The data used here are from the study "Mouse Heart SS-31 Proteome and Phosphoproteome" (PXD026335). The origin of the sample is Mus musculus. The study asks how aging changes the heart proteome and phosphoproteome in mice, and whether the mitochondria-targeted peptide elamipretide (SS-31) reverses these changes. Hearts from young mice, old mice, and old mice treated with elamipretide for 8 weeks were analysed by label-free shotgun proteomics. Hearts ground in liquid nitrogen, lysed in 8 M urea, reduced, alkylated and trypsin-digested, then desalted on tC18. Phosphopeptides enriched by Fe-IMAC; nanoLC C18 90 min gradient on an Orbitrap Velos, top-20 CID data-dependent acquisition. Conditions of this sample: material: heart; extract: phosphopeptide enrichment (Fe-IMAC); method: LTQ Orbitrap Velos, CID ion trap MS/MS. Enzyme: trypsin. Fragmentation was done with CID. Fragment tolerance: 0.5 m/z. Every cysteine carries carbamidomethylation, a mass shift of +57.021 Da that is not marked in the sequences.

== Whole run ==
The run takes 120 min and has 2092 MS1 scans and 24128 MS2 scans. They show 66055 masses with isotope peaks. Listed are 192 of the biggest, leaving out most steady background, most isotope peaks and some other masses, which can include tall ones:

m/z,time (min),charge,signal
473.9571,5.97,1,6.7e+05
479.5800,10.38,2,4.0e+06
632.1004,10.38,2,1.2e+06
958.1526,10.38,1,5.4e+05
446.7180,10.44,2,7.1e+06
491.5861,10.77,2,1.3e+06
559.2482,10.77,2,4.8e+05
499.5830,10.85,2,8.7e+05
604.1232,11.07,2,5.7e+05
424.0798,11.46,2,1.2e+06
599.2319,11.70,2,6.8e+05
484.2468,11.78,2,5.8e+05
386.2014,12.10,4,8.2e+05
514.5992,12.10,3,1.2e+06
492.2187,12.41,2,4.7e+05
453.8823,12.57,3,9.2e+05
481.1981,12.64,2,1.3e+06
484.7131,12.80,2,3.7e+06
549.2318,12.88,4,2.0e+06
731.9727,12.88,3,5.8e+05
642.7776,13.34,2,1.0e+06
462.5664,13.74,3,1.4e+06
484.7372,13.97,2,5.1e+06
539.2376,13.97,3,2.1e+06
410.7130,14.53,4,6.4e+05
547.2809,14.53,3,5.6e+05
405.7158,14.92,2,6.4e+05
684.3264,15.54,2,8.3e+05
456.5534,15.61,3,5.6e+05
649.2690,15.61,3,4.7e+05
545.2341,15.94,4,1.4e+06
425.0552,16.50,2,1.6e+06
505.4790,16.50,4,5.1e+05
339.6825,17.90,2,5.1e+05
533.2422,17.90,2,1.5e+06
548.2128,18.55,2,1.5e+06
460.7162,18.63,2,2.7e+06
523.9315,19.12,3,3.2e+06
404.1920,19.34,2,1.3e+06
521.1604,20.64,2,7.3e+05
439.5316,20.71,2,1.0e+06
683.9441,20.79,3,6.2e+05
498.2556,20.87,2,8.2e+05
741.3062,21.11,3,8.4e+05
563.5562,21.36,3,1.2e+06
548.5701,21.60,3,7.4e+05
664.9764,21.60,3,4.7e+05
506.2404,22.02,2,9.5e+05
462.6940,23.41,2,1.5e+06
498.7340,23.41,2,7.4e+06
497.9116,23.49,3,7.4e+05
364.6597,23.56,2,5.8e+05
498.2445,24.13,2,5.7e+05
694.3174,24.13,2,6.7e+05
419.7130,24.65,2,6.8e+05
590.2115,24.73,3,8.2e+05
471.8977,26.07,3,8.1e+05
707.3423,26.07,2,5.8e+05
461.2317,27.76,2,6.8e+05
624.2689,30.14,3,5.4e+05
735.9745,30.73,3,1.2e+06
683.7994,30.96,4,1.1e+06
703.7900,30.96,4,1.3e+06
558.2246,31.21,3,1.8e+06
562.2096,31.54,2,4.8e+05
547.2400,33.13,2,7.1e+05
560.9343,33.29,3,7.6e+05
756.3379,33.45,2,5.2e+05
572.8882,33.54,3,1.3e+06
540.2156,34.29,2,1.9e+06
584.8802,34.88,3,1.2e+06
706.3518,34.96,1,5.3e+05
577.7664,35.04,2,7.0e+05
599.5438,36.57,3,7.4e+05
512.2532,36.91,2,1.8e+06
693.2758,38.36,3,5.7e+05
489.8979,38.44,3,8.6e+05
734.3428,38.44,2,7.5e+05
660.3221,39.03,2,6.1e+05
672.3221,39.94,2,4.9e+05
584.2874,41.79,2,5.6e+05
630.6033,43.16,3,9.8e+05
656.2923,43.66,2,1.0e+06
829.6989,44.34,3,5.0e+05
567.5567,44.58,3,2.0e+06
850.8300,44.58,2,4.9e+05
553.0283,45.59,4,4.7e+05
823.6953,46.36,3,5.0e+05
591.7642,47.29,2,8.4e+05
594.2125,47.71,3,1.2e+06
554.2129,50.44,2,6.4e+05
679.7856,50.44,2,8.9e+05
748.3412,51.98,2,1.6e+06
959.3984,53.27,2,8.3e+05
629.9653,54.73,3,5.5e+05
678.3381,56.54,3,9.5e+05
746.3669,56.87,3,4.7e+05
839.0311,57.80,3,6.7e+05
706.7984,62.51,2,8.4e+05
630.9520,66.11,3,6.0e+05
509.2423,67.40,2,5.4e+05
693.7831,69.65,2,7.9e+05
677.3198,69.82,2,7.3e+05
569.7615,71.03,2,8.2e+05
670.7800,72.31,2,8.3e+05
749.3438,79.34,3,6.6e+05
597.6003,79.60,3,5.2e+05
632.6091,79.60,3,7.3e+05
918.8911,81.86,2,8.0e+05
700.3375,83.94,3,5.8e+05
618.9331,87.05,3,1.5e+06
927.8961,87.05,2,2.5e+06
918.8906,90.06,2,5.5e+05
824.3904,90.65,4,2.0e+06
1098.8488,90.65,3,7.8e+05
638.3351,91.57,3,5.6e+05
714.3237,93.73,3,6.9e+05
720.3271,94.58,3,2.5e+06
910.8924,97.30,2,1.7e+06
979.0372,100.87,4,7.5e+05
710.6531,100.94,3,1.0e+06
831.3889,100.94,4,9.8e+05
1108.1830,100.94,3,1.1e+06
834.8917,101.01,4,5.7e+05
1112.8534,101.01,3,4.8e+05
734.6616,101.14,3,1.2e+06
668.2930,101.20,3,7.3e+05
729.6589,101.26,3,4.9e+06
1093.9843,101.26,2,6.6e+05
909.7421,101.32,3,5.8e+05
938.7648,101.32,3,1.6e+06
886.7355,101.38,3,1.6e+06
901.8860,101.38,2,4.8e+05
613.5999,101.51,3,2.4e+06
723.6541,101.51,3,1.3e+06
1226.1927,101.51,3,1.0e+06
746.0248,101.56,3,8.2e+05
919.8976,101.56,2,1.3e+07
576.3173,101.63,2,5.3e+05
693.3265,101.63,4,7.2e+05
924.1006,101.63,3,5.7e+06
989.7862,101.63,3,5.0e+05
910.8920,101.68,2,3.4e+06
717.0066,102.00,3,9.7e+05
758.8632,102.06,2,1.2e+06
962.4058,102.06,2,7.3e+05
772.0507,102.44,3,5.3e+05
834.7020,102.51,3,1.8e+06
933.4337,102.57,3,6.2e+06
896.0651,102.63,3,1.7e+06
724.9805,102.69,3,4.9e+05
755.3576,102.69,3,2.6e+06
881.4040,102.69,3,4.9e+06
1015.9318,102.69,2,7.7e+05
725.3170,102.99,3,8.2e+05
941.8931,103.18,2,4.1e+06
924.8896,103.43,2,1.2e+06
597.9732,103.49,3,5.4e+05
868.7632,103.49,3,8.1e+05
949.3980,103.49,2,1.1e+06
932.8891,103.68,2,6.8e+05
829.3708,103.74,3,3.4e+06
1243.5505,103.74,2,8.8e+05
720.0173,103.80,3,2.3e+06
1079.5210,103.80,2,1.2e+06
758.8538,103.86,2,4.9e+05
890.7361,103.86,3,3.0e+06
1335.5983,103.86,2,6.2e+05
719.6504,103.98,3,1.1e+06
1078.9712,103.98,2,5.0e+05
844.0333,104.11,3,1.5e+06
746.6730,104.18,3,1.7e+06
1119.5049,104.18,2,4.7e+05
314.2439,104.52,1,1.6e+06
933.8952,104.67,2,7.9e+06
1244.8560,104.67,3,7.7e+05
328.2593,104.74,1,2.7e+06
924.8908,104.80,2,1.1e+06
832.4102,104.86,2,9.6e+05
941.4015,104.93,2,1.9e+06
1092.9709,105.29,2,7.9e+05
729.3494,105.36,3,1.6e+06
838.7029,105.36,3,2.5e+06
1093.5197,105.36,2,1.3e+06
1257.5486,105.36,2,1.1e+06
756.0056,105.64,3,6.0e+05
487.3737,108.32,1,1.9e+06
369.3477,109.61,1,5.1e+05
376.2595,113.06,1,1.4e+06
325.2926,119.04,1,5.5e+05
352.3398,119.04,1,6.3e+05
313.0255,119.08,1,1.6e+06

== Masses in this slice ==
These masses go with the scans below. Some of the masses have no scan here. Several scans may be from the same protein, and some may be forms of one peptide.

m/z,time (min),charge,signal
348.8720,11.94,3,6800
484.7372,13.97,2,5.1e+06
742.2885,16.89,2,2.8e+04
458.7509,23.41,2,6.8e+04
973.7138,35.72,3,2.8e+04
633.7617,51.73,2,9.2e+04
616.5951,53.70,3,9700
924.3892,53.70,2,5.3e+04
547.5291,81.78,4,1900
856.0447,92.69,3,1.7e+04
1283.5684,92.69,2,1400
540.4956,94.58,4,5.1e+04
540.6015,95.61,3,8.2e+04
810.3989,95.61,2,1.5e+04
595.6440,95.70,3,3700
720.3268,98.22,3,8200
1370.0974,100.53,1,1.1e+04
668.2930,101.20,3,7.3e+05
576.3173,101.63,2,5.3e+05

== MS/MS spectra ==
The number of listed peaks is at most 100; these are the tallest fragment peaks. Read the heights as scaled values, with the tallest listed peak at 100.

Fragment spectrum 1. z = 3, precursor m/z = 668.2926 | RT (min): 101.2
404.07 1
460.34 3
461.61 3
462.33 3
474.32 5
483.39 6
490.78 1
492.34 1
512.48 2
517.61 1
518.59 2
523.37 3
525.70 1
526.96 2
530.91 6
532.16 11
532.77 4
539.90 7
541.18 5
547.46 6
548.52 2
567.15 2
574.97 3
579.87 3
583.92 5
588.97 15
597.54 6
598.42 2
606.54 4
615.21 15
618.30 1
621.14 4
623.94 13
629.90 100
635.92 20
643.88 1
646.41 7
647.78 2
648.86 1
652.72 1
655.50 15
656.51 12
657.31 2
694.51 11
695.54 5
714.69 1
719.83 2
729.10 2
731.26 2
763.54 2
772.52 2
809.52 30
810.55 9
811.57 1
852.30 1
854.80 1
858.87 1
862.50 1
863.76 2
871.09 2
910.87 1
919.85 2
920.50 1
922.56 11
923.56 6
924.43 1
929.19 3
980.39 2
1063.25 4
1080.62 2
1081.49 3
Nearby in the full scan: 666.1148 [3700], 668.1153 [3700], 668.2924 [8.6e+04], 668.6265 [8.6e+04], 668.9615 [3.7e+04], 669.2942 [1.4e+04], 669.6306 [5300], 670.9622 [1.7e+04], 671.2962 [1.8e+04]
Identified fragments:
  460.34 y4
  547.46 y5
  694.51 y6
  809.52 y7
  922.56 y8
  1081.49 b10
  655.50 b12^2
  772.52 b14^2
  929.19 b17^2
  588.97 b11-H2O^2
  606.54 b12-H3PO4^2
  532.16 b10-H2O^2 or y10-H2O^2
  635.92 prec-H3PO4^3
  548.52 y5 isotope
  695.54 y6 isotope
  810.55 y7 isotope
  923.56 y8 isotope
Interpretation: TSDS[+79.9663]HEDAGTLDFSSLLK (low, 50%); or TS[+79.9663]DSHEDAGTLDFSSLLK (very low, 25%); or T[+79.9663]SDSHEDAGTLDFSSLLK (very low, 20%)
The peaks do not settle the modification site.
Source protein: Myosin-binding protein C, cardiac-type (Mybpc3, Q3UIK0)

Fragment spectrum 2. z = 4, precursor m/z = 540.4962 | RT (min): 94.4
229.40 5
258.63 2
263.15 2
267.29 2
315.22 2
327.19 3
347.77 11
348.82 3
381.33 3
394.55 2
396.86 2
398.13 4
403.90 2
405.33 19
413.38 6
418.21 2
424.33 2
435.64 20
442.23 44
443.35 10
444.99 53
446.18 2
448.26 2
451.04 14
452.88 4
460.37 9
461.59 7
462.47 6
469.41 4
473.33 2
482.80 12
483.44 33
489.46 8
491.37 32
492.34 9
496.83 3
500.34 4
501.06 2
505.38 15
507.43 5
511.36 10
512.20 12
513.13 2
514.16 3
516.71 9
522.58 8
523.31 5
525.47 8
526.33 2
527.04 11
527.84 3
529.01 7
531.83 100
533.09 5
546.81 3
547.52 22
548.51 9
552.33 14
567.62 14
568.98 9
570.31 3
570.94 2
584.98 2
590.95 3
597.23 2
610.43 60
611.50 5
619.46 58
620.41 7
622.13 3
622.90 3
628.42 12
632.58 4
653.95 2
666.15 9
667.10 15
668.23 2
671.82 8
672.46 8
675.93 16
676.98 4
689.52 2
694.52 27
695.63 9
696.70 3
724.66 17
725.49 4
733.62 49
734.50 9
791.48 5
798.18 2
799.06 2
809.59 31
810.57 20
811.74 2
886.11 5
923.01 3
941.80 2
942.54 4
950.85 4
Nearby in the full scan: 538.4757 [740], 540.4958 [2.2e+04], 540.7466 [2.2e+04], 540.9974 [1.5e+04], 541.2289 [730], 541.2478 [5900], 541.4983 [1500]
Identified fragments:
  460.37 y4
  547.52 y5
  694.52 y6
  347.77 y6^2
  809.59 y7
  405.33 y7^2
  568.98 b10^2
  619.46 b11^2
  675.93 b12^2
  733.62 b13^2
  442.23 b4-H3PO4
  491.37 b9-H3PO4^2
  570.31 b11-H3PO4^2
  667.10 b12-H2O^2
  567.62 b15^3 or y11-H2O^2
  610.43 b11-H2O^2 or b5-NH3
  443.35 b4-H3PO4 isotope
  548.51 y5 isotope
  695.63 y6 isotope
Interpretation: RTS[+79.9663]DSHEDAGTLDFSSLLK (low, 50%); or RTSDS[+79.9663]HEDAGTLDFSSLLK (very low, 20%); or RT[+79.9663]SDSHEDAGTLDFSSLLK (very low, 20%); or RTSDSHEDAGT[+79.9663]LDFSSLLK (very low, 5%)
The peaks do not settle the modification site.
Source protein: Myosin-binding protein C, cardiac-type (Mybpc3, Q3UIK0)

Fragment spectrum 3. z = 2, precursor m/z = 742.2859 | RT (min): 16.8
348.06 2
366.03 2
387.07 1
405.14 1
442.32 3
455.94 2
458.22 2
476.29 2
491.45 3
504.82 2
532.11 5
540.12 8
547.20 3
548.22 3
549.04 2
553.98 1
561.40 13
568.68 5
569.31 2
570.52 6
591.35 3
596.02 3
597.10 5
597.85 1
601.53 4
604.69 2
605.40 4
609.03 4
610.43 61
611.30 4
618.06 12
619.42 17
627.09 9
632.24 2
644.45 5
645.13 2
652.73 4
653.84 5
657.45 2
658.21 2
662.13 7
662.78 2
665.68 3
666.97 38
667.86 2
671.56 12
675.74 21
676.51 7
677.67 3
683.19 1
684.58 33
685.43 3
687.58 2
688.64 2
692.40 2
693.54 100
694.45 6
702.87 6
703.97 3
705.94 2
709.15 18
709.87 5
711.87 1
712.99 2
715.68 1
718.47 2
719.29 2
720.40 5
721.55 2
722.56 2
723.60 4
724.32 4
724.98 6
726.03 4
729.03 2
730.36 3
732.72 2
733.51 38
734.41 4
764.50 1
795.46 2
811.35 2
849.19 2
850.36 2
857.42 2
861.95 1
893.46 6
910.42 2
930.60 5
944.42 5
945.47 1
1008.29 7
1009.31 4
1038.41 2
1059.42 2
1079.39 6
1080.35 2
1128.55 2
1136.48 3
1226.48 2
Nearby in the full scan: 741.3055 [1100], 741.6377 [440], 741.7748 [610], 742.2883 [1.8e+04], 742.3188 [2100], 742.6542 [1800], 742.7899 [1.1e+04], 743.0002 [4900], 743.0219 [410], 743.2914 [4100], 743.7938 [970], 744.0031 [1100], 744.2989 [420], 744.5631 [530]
Identified fragments:
  476.29 y5
  857.42 y8
  944.42 y9
  540.12 b4
  1008.29 b8
  1079.39 b9
  1136.48 b10
  619.42 b11^2
  675.74 b12^2
  458.22 y5-H2O
  1128.55 y11-H3PO4
  442.32 b4-H3PO4
  795.46 b7-H3PO4
  910.42 b8-H3PO4
  1038.41 b10-H3PO4
  610.43 b11-H2O^2
  666.97 b12-H2O^2
  627.09 b5 or b12-H3PO4^2
  693.54 prec-H3PO4^2
  733.51 prec-H2O^2
  945.47 y9 isotope
  1009.31 b8 isotope
  1080.35 b9 isotope
Interpretation: RTS[+79.9663]DSHEDAGTLD (moderate, 75%); or RT[+79.9663]SDSHEDAGTLD (very low, 25%)
The peaks do not settle the modification site.
Source protein: Myosin-binding protein C, cardiac-type (Mybpc3, Q3UIK0)

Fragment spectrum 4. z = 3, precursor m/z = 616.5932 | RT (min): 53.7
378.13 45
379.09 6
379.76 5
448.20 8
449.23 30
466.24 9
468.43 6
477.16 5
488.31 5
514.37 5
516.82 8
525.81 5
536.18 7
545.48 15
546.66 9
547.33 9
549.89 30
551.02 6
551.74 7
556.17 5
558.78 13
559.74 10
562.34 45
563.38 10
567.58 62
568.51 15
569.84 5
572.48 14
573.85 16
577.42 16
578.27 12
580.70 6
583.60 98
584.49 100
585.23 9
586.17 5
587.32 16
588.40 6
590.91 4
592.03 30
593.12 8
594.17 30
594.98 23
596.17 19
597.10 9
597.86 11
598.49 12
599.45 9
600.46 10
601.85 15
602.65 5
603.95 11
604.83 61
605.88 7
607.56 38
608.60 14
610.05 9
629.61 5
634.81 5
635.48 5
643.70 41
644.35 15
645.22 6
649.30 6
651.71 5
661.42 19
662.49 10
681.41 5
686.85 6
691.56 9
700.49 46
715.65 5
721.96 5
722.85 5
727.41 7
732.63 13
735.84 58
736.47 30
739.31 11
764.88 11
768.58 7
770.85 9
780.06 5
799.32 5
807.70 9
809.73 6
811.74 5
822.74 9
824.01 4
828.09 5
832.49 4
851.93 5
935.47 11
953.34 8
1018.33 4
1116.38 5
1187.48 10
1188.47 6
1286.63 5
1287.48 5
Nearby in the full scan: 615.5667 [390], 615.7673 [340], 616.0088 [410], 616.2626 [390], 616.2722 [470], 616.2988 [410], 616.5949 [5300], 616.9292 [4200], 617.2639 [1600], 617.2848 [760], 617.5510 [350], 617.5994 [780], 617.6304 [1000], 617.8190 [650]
Identified fragments:
  378.13 y4
  449.23 y5
  562.34 y6
  661.42 y7
  732.63 y8
  953.34 b9
  477.16 b9^2
  1116.38 b10
  558.78 b10^2
  1187.48 b11
  594.17 b11^2
  1286.63 b12
  643.70 b12^2
  700.49 b13^2
  735.84 b14^2
  807.70 b16^2
  1018.33 b10-H3PO4
  549.89 b10-H2O^2
  545.48 b11-H3PO4^2
  585.23 b11-H2O^2
  686.85 b14-H3PO4^2
  379.09 y4 isotope
  563.38 y6 isotope
  662.49 y7 isotope
  1287.48 b12 isotope
Interpretation: DAS[+79.9663]PDDQGSYAVIAGSSK (very high, 99%)
Source protein: Myosin-binding protein C, cardiac-type (Mybpc3, Q3UIK0)

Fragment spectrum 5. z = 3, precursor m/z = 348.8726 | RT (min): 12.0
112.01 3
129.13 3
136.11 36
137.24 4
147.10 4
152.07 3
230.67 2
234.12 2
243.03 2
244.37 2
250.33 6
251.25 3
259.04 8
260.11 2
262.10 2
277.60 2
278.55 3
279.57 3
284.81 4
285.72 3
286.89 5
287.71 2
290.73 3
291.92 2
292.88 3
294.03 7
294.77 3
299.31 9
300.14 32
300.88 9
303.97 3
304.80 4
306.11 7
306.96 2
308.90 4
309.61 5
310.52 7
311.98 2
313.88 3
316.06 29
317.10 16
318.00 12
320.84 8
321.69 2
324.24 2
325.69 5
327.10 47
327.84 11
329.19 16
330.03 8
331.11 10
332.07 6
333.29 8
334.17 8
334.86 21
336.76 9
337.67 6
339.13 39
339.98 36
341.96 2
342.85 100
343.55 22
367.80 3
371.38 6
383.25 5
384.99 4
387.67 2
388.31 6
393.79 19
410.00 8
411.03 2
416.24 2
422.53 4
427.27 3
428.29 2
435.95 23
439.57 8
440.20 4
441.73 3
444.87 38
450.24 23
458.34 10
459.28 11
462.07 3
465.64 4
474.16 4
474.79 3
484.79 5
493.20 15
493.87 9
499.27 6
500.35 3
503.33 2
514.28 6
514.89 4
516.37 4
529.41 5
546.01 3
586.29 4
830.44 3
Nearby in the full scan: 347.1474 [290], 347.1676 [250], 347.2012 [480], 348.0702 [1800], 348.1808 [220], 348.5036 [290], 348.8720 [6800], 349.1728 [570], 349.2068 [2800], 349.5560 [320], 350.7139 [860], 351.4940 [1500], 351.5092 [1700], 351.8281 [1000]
Identified fragments:
  331.11 y2
  388.31 y3
  459.28 y4
  516.37 y5
  259.04 y5^2
  444.87 y9^2
  458.34 b4
  529.41 b5
  586.29 b6
  329.19 b7^2
  327.10 b3-H2O
  129.13 a1
  435.95 b9^2 or y9-H2O^2
  342.85 prec-H2O^3
Interpretation: RTSLAGAGRR (very high, 99%)
Source protein: Myosin-binding protein C, cardiac-type (Mybpc3, Q3UIK0)

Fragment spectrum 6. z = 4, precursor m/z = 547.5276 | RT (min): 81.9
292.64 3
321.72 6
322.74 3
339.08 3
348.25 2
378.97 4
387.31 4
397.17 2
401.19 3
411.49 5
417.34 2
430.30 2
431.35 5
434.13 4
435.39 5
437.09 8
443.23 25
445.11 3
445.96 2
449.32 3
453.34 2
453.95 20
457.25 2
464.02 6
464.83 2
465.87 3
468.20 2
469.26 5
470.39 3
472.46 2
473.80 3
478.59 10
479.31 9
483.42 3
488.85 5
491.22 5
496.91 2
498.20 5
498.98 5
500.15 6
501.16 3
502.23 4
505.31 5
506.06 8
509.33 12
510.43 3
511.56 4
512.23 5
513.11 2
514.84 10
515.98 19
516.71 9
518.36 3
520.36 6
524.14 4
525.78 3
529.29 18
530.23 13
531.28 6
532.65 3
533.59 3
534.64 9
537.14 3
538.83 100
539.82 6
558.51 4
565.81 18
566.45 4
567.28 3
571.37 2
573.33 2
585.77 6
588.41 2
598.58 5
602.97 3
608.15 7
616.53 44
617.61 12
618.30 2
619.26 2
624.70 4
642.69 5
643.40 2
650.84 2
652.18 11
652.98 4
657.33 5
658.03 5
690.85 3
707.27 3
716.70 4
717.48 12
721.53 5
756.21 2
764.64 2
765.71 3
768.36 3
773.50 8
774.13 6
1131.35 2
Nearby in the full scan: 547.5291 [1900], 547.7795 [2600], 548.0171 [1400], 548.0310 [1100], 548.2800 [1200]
Identified fragments:
  509.33 y9^2
  565.81 y10^2
  616.53 y11^2
  652.18 y12^2
  515.98 y14^3
  443.23 b7^2
  529.29 b4 or b9^2
  773.50 y7 or y14^2
Interpretation: [+27.9949]-HHLIINEATLEDAGHYAVR (moderate, 80%)
Source protein: Myosin-binding protein C, cardiac-type (Mybpc3, Q3UIK0), if the peptide is right

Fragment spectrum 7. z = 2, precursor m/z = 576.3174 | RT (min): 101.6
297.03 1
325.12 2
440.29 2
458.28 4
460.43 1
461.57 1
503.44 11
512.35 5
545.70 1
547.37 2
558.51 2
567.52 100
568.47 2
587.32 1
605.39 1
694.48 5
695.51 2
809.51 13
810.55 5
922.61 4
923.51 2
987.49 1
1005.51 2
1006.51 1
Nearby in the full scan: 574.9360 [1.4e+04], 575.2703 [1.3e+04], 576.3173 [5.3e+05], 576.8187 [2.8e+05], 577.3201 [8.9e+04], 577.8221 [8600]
Identified fragments:
  547.37 y5
  694.48 y6
  809.51 y7
  922.61 y8
  512.35 y9^2
  458.28 b5
  605.39 b6
  1005.51 b10
  503.44 y9-H2O^2
  440.29 b5-H2O
  587.32 b6-H2O
  567.52 prec-H2O^2
  695.51 y6 isotope
  810.55 y7 isotope
  923.51 y8 isotope
  1006.51 b10 isotope
Interpretation: AGTLDFSSLLK (very high, 99%)
Source protein: Myosin-binding protein C, cardiac-type (Mybpc3, Q3UIK0)

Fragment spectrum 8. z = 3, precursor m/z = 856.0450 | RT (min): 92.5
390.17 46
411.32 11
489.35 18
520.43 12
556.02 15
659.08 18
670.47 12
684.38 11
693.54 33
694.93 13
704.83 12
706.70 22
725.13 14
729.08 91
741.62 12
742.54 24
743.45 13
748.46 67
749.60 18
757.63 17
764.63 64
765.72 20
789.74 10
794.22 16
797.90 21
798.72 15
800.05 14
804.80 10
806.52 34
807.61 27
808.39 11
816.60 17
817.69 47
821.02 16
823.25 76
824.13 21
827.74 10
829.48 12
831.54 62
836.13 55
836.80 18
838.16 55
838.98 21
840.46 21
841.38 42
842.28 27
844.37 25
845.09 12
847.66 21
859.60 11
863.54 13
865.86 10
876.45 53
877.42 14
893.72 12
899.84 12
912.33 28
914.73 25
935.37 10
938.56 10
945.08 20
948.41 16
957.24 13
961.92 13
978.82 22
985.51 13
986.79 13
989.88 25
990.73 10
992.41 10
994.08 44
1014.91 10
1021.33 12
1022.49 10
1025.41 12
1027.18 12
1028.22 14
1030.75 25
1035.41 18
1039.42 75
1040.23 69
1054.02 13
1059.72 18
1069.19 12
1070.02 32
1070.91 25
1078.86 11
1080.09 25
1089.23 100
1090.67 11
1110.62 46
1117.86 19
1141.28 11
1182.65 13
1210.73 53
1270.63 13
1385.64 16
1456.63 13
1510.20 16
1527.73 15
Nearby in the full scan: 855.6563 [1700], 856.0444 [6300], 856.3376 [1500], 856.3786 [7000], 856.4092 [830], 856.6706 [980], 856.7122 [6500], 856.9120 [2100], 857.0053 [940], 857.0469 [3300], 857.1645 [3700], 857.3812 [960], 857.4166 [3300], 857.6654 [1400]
Identified fragments:
  390.17 y4
  489.35 y5
  748.46 y7
  876.45 y8
  520.43 y9^2
  1110.62 y10
  556.02 y10^2
  706.70 y13^2
  961.92 y17^2
  1270.63 b11
  1385.64 b12
  693.54 b12^2
  1456.63 b13
  729.08 b13^2
  1527.73 b14
  764.63 b14^2
  989.88 b17^2
  1089.23 b19^2
  1210.73 b22^2
  411.32 b4-H2O
  1039.42 y9 or b18^2
  823.25 prec-H3PO4^3
  749.60 y7 isotope
  877.42 y8 isotope
Interpretation: TLTISQCS[+79.9663]LADDAAYQCVVGGEK (low, 45%); or TLTIS[+79.9663]QCSLADDAAYQCVVGGEK (low, 40%); or TLT[+79.9663]ISQCSLADDAAYQCVVGGEK (very low, 10%); or T[+79.9663]LTISQCSLADDAAYQCVVGGEK (very low, 5%)
The peaks do not settle the modification site.
Source protein: Myosin-binding protein C, cardiac-type (Mybpc3, Q3UIK0)

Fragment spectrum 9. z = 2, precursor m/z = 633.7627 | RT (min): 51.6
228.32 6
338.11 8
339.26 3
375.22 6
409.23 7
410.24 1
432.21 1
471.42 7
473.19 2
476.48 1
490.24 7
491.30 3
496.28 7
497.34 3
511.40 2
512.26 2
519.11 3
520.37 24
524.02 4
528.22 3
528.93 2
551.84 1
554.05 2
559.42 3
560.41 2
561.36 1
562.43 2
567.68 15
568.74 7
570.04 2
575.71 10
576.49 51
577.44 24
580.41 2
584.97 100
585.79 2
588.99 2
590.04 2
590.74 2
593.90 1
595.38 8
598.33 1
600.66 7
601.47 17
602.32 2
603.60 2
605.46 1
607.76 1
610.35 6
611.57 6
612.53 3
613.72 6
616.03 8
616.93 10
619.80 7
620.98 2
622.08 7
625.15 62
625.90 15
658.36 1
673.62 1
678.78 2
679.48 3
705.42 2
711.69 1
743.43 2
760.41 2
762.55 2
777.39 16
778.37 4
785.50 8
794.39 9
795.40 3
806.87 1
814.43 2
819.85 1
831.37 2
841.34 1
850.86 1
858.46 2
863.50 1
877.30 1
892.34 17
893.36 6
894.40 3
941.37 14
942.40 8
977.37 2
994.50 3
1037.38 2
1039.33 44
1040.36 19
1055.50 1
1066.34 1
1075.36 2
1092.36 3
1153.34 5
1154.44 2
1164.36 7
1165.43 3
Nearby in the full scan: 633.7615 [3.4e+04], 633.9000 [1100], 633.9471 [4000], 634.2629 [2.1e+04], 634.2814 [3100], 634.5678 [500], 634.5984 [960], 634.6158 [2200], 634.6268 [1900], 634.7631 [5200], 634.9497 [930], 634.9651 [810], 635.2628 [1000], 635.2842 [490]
Identified fragments:
  338.11 y2
  409.23 y3
  496.28 y4
  610.35 y5
  777.39 y6
  892.34 y7
  1039.33 y8
  520.37 y8^2
  375.22 b3
  490.24 b4
  858.46 b7
  1092.36 b9
  679.48 y6-H3PO4
  794.39 y7-H3PO4
  941.37 y8-H3PO4
  1055.50 y9-H3PO4
  528.22 y9-H3PO4^2
  831.37 b8-H3PO4
  994.50 b9-H3PO4
  1075.36 b9-NH3
  584.97 prec-H3PO4^2
  625.15 prec-H2O^2
  410.24 y3 isotope
  491.30 b4 isotope
  497.34 y4 isotope
  778.37 y6 isotope
  795.40 y7-H3PO4 isotope
  893.36 y7 isotope
  942.40 y8-H3PO4 isotope
  1040.36 y8 isotope
Interpretation: INFDS[+79.9663]NSAYR (very high, 98%)
Source protein: Succinate--CoA ligase [ADP-forming] subunit beta, mitochondrial (Sucla2, Q9Z2I9)

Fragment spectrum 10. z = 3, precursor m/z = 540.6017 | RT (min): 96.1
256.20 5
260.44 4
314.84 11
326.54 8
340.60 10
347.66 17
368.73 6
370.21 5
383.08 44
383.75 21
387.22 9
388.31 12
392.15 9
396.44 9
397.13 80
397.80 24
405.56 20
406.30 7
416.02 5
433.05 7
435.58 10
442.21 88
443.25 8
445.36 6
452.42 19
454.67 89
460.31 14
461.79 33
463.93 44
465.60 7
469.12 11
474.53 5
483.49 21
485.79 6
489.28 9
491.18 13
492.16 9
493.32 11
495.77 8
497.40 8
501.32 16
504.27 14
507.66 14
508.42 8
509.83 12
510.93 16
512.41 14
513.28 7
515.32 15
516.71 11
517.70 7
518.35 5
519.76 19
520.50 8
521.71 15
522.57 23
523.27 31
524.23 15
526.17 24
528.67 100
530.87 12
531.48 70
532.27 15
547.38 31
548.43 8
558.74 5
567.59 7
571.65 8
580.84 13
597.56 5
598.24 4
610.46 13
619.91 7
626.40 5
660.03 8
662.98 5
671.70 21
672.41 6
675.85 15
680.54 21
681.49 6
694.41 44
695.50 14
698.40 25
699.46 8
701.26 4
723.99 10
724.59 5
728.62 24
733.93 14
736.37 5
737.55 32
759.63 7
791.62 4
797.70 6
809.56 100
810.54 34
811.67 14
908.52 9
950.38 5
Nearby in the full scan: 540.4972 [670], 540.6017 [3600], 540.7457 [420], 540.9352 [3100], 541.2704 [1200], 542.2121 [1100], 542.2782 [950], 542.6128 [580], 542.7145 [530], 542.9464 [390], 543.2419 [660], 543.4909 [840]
Compared with scan 7, the neutral mass is about 468.16 Da heavier. Recurring here: scan 7's y5, y6, y7 and y9^2.
Identified fragments:
  260.44 y2
  460.31 y4
  547.38 y5
  694.41 y6
  809.56 y7
  405.56 y7^2
  461.79 y8^2
  512.41 y9^2
  469.12 b4
  406.30 b8^2
  463.93 b9^2
  580.84 b11^2
  737.55 b14^2
  698.40 b7 or y13^2
  548.43 y5 isotope
  695.50 y6 isotope
  810.54 y7 isotope
Interpretation: SHEDAGTLDFSSLLK (very high, 99%)
Source protein: Myosin-binding protein C, cardiac-type (Mybpc3, Q3UIK0)

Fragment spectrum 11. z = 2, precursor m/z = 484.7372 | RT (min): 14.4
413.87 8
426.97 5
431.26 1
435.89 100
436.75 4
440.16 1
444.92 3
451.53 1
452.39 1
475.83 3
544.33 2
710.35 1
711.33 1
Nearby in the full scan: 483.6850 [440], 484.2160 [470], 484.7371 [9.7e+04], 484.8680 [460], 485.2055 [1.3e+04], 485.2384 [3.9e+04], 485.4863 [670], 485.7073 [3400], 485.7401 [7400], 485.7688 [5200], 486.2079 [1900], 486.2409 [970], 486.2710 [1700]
Identified fragments:
  544.33 y6
  440.16 b4-H3PO4
  435.89 prec-H3PO4^2
  475.83 prec-H2O^2
Interpretation: RTS[+79.9663]LAGAGR (moderate, 75%); or RT[+79.9663]SLAGAGR (very low, 10%)
The peaks do not settle the modification site.
Source protein: Myosin-binding protein C, cardiac-type (Mybpc3, Q3UIK0)

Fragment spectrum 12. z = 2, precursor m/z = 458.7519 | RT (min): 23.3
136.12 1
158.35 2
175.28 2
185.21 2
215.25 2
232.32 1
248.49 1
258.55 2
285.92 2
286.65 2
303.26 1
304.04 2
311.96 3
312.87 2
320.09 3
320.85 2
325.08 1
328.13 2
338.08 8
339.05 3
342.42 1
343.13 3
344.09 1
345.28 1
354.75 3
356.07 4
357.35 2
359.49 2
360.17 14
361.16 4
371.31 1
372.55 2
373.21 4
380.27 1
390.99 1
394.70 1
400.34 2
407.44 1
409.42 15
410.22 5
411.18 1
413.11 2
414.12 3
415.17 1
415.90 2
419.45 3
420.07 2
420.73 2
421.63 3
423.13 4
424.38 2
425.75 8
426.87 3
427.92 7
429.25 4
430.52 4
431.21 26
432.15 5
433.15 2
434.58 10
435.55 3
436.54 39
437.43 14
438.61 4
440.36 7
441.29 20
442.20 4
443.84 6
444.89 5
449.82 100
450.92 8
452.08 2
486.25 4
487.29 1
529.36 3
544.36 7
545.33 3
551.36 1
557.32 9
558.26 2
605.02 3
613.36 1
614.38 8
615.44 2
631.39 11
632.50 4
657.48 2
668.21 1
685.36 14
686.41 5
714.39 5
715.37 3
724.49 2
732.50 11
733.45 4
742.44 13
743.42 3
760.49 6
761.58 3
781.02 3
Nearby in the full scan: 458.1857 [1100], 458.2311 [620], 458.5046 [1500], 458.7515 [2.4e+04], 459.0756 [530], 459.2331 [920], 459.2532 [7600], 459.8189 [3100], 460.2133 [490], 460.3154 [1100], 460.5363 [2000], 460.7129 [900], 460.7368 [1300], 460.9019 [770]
Identified fragments:
  360.17 y4
  431.21 y5
  544.36 y6
  631.39 y7
  732.50 y8
  373.21 b3
  486.25 b4
  557.32 b5
  614.38 b6
  685.36 b7
  742.44 b8
  529.36 a5
  449.82 prec-H2O^2
  361.16 y4 isotope
  432.15 y5 isotope
  487.29 b4 isotope
  545.33 y6 isotope
  558.26 b5 isotope
  615.44 b6 isotope
  632.50 y7 isotope
  686.41 b7 isotope
  733.45 y8 isotope
  743.42 b8 isotope
Interpretation: [+27.9949]-RTSLAGAGR (high, 85%)
Source protein: Myosin-binding protein C, cardiac-type (Mybpc3, Q3UIK0)

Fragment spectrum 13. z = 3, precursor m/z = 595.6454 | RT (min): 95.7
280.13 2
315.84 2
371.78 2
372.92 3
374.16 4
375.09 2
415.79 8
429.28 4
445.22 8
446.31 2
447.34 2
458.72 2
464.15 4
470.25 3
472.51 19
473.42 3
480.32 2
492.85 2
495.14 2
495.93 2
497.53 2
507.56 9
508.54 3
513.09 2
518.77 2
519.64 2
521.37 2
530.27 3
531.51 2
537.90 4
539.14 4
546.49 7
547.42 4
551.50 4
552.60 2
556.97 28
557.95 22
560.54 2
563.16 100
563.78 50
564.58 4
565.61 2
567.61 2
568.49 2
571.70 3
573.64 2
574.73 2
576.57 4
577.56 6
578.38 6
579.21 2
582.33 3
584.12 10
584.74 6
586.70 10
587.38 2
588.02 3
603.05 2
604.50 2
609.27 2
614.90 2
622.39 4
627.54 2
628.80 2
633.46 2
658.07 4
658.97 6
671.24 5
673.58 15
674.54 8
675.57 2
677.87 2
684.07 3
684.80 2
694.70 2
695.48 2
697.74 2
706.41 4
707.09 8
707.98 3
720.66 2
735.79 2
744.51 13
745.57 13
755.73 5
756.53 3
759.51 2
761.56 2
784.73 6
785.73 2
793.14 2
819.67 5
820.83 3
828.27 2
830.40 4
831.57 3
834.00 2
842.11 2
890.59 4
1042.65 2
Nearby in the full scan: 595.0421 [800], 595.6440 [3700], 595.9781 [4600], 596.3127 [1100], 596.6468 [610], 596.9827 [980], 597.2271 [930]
Identified fragments:
  374.16 y4
  445.22 y5
  673.58 y7
  744.51 y8
  470.25 b4
  633.46 b5
  556.97 b9^2
  830.40 b7-H3PO4
  415.79 b7-H3PO4^2
  472.51 b8-H3PO4^2
  507.56 b9-H3PO4^2
  707.09 b13-H3PO4^2
  563.16 prec-H3PO4^3
  446.31 y5 isotope
  674.54 y7 isotope
  831.57 b7-H3PO4 isotope
Interpretation: KLEVYQS[+79.9663]IADLAVGAK (very high, 99%)
Source protein: Myosin-binding protein C, cardiac-type (Mybpc3, Q3UIK0)

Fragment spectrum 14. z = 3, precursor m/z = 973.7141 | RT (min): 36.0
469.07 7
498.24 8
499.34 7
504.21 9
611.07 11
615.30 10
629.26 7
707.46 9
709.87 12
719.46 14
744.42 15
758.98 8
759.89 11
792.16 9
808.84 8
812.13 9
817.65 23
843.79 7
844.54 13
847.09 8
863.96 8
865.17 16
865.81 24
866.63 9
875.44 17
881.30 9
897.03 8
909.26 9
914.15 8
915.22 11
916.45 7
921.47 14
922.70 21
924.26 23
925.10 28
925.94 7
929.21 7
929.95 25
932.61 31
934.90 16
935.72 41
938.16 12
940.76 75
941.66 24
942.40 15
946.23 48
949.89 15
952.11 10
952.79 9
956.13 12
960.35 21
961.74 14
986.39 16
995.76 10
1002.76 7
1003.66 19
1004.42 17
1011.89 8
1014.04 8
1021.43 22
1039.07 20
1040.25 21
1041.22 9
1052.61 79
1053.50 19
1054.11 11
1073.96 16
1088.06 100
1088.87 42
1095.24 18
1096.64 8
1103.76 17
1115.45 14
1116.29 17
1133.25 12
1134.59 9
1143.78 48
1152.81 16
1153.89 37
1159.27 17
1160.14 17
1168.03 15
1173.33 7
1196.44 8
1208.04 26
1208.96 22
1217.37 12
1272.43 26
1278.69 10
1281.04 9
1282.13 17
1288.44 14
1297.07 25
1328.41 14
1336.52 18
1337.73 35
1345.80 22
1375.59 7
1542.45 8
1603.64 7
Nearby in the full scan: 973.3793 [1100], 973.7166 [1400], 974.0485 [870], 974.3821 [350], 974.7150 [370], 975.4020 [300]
Identified fragments:
  758.98 y13^2
  1052.61 y18^2
  1088.06 y19^2
  1152.81 y20^2
  1281.04 y22^2
  1345.80 y23^2
  615.30 b5
  629.26 y6-H2O
  946.23 y17-H3PO4^2
  1039.07 y19-H3PO4^2
  469.07 b4-H2O
  929.95 b16-H3PO4^2
  1337.73 b24-H3PO4^2
  744.42 b6 or y7-H2O
  865.81 y15^2 or b15-H3PO4^2
  940.76 prec-H3PO4^3
Interpretation: VEEEQEADEEDVS[+79.9663]EEEAEDREGASK with an M+1 precursor (high, 90%); or VEEEQEADEEDVSEEEAEDREGAS[+79.9663]K with an M+1 precursor (very low, 10%)
The peaks do not settle the modification site.
Source protein: Thioredoxin-related transmembrane protein 1 (Tmx1, Q8VBT0)

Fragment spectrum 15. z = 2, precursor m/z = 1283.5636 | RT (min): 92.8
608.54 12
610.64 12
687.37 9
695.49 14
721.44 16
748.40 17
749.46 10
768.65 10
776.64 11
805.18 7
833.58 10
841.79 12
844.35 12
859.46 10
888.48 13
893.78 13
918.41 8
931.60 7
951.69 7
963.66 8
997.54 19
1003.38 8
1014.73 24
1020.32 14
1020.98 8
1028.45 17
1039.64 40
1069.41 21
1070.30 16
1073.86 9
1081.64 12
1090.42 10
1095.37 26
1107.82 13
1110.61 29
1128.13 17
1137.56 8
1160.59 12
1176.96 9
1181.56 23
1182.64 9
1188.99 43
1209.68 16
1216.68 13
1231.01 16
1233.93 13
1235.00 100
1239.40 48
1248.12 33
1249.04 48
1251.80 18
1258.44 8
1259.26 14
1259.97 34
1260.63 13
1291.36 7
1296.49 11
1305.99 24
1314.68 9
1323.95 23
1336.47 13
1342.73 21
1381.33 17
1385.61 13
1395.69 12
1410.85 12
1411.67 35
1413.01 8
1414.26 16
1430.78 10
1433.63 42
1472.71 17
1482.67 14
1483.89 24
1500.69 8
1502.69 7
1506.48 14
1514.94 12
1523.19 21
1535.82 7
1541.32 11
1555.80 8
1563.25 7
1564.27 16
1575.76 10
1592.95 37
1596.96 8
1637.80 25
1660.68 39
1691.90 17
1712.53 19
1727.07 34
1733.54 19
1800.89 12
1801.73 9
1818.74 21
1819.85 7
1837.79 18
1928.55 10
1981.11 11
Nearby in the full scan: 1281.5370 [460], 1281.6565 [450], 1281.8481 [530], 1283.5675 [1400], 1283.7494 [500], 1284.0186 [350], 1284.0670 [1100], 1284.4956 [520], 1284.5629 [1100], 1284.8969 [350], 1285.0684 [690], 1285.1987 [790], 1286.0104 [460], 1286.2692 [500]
Identified fragments:
  748.40 y7
  1039.64 y9
  1110.61 y10
  1181.56 y11
  1296.49 y12
  1411.67 y13
  1482.67 y14
  1385.61 b12
  1818.74 b16
  859.46 y8-NH3
  1137.56 b10-H2O
  1800.89 b16-H2O
  1235.00 prec-H3PO4^2
  749.46 y7 isotope
  1182.64 y11 isotope
  1819.85 b16 isotope
Interpretation: TLTIS[+79.9663]QCSLADDAAYQCVVGGEK (low, 60%); or TLTISQCS[+79.9663]LADDAAYQCVVGGEK (very low, 30%)
The peaks do not settle the modification site.
Source protein: Myosin-binding protein C, cardiac-type (Mybpc3, Q3UIK0)

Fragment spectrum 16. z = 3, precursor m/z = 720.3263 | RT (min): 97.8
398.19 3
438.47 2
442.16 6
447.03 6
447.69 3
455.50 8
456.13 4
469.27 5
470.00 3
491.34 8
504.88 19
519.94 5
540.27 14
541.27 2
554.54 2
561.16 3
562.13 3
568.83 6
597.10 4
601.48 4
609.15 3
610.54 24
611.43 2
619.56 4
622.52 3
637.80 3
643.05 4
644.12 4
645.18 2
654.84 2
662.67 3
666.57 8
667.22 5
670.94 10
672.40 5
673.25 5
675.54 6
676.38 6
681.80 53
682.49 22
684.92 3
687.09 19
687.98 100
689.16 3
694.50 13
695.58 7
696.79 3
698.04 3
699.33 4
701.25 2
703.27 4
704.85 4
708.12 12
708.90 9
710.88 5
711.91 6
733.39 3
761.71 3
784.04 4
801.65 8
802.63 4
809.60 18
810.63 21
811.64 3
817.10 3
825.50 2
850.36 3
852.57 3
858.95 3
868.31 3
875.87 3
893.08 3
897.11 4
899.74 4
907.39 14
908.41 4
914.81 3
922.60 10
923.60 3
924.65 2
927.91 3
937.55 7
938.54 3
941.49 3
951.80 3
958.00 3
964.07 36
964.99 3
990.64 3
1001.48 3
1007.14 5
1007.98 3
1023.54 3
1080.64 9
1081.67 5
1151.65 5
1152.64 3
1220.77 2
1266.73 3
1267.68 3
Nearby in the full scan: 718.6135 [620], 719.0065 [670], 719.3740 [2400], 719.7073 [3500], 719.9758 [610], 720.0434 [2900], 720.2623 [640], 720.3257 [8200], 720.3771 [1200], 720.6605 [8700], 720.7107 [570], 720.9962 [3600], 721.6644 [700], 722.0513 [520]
Identified fragments:
  694.50 y6
  809.60 y7
  922.60 y8
  1080.64 y10
  1151.65 y11
  1266.73 y12
  810.63 y15^2
  504.88 b8^2
  491.34 b9-H3PO4^2
  519.94 b10-H3PO4^2
  610.54 b11-H2O^2
  958.00 b18-H3PO4^2
  540.27 b4 or b9^2
  801.65 b15-H3PO4^2 or y15-H2O^2
  687.98 prec-H3PO4^3
  695.58 y6 isotope
  923.60 y8 isotope
  1081.67 y10 isotope
  1152.64 y11 isotope
  1267.68 y12 isotope
Interpretation: RTS[+79.9663]DSHEDAGTLDFSSLLK (very low, 35%); or RTSDS[+79.9663]HEDAGTLDFSSLLK (very low, 30%); or RT[+79.9663]SDSHEDAGTLDFSSLLK (very low, 30%)
The peaks do not settle the modification site.
Source protein: Myosin-binding protein C, cardiac-type (Mybpc3, Q3UIK0)

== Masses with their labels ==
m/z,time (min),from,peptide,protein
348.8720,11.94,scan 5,RTSLAGAGRR,Mybpc3
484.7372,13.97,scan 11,RTS[+79.9663]LAGAGR (site uncertain),Mybpc3
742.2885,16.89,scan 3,RTS[+79.9663]DSHEDAGTLD (site uncertain),Mybpc3
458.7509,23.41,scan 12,[+27.9949]-RTSLAGAGR,Mybpc3
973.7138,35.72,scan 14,VEEEQEADEEDVS[+79.9663]EEEAEDREGASK with an M+1 precursor (site uncertain),Tmx1
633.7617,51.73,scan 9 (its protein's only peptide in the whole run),INFDS[+79.9663]NSAYR,Sucla2 (rests on one peptide)
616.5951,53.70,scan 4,DAS[+79.9663]PDDQGSYAVIAGSSK,Mybpc3
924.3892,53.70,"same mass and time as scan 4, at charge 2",DAS[+79.9663]PDDQGSYAVIAGSSK,Mybpc3
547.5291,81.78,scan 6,[+27.9949]-HHLIINEATLEDAGHYAVR (uncertain),"Mybpc3, if the peptide is right"
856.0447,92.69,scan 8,TLTISQCS[+79.9663]LADDAAYQCVVGGEK (site uncertain),Mybpc3
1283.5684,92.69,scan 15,TLTIS[+79.9663]QCSLADDAAYQCVVGGEK (site uncertain),Mybpc3
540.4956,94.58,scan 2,RTS[+79.9663]DSHEDAGTLDFSSLLK (site uncertain),Mybpc3
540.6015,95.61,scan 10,SHEDAGTLDFSSLLK,Mybpc3
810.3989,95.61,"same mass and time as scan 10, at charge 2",SHEDAGTLDFSSLLK,Mybpc3
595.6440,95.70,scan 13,KLEVYQS[+79.9663]IADLAVGAK,Mybpc3
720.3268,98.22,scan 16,RTS[+79.9663]DSHEDAGTLDFSSLLK (site uncertain),Mybpc3
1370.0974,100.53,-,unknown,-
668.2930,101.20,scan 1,TSDS[+79.9663]HEDAGTLDFSSLLK (site uncertain),Mybpc3
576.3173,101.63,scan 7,AGTLDFSSLLK,Mybpc3

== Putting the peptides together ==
- Scans 1, 2, 3, 4, 5, 7, 8, 10, 11, 12, 13, 15 and 16: 10 peptides of Myosin-binding protein C, cardiac-type (Mybpc3, Q3UIK0). These scans cover residues 78-95, 279-306, 424-446 and 548-563 of its 1278 residues. Scan 6 may belong here too.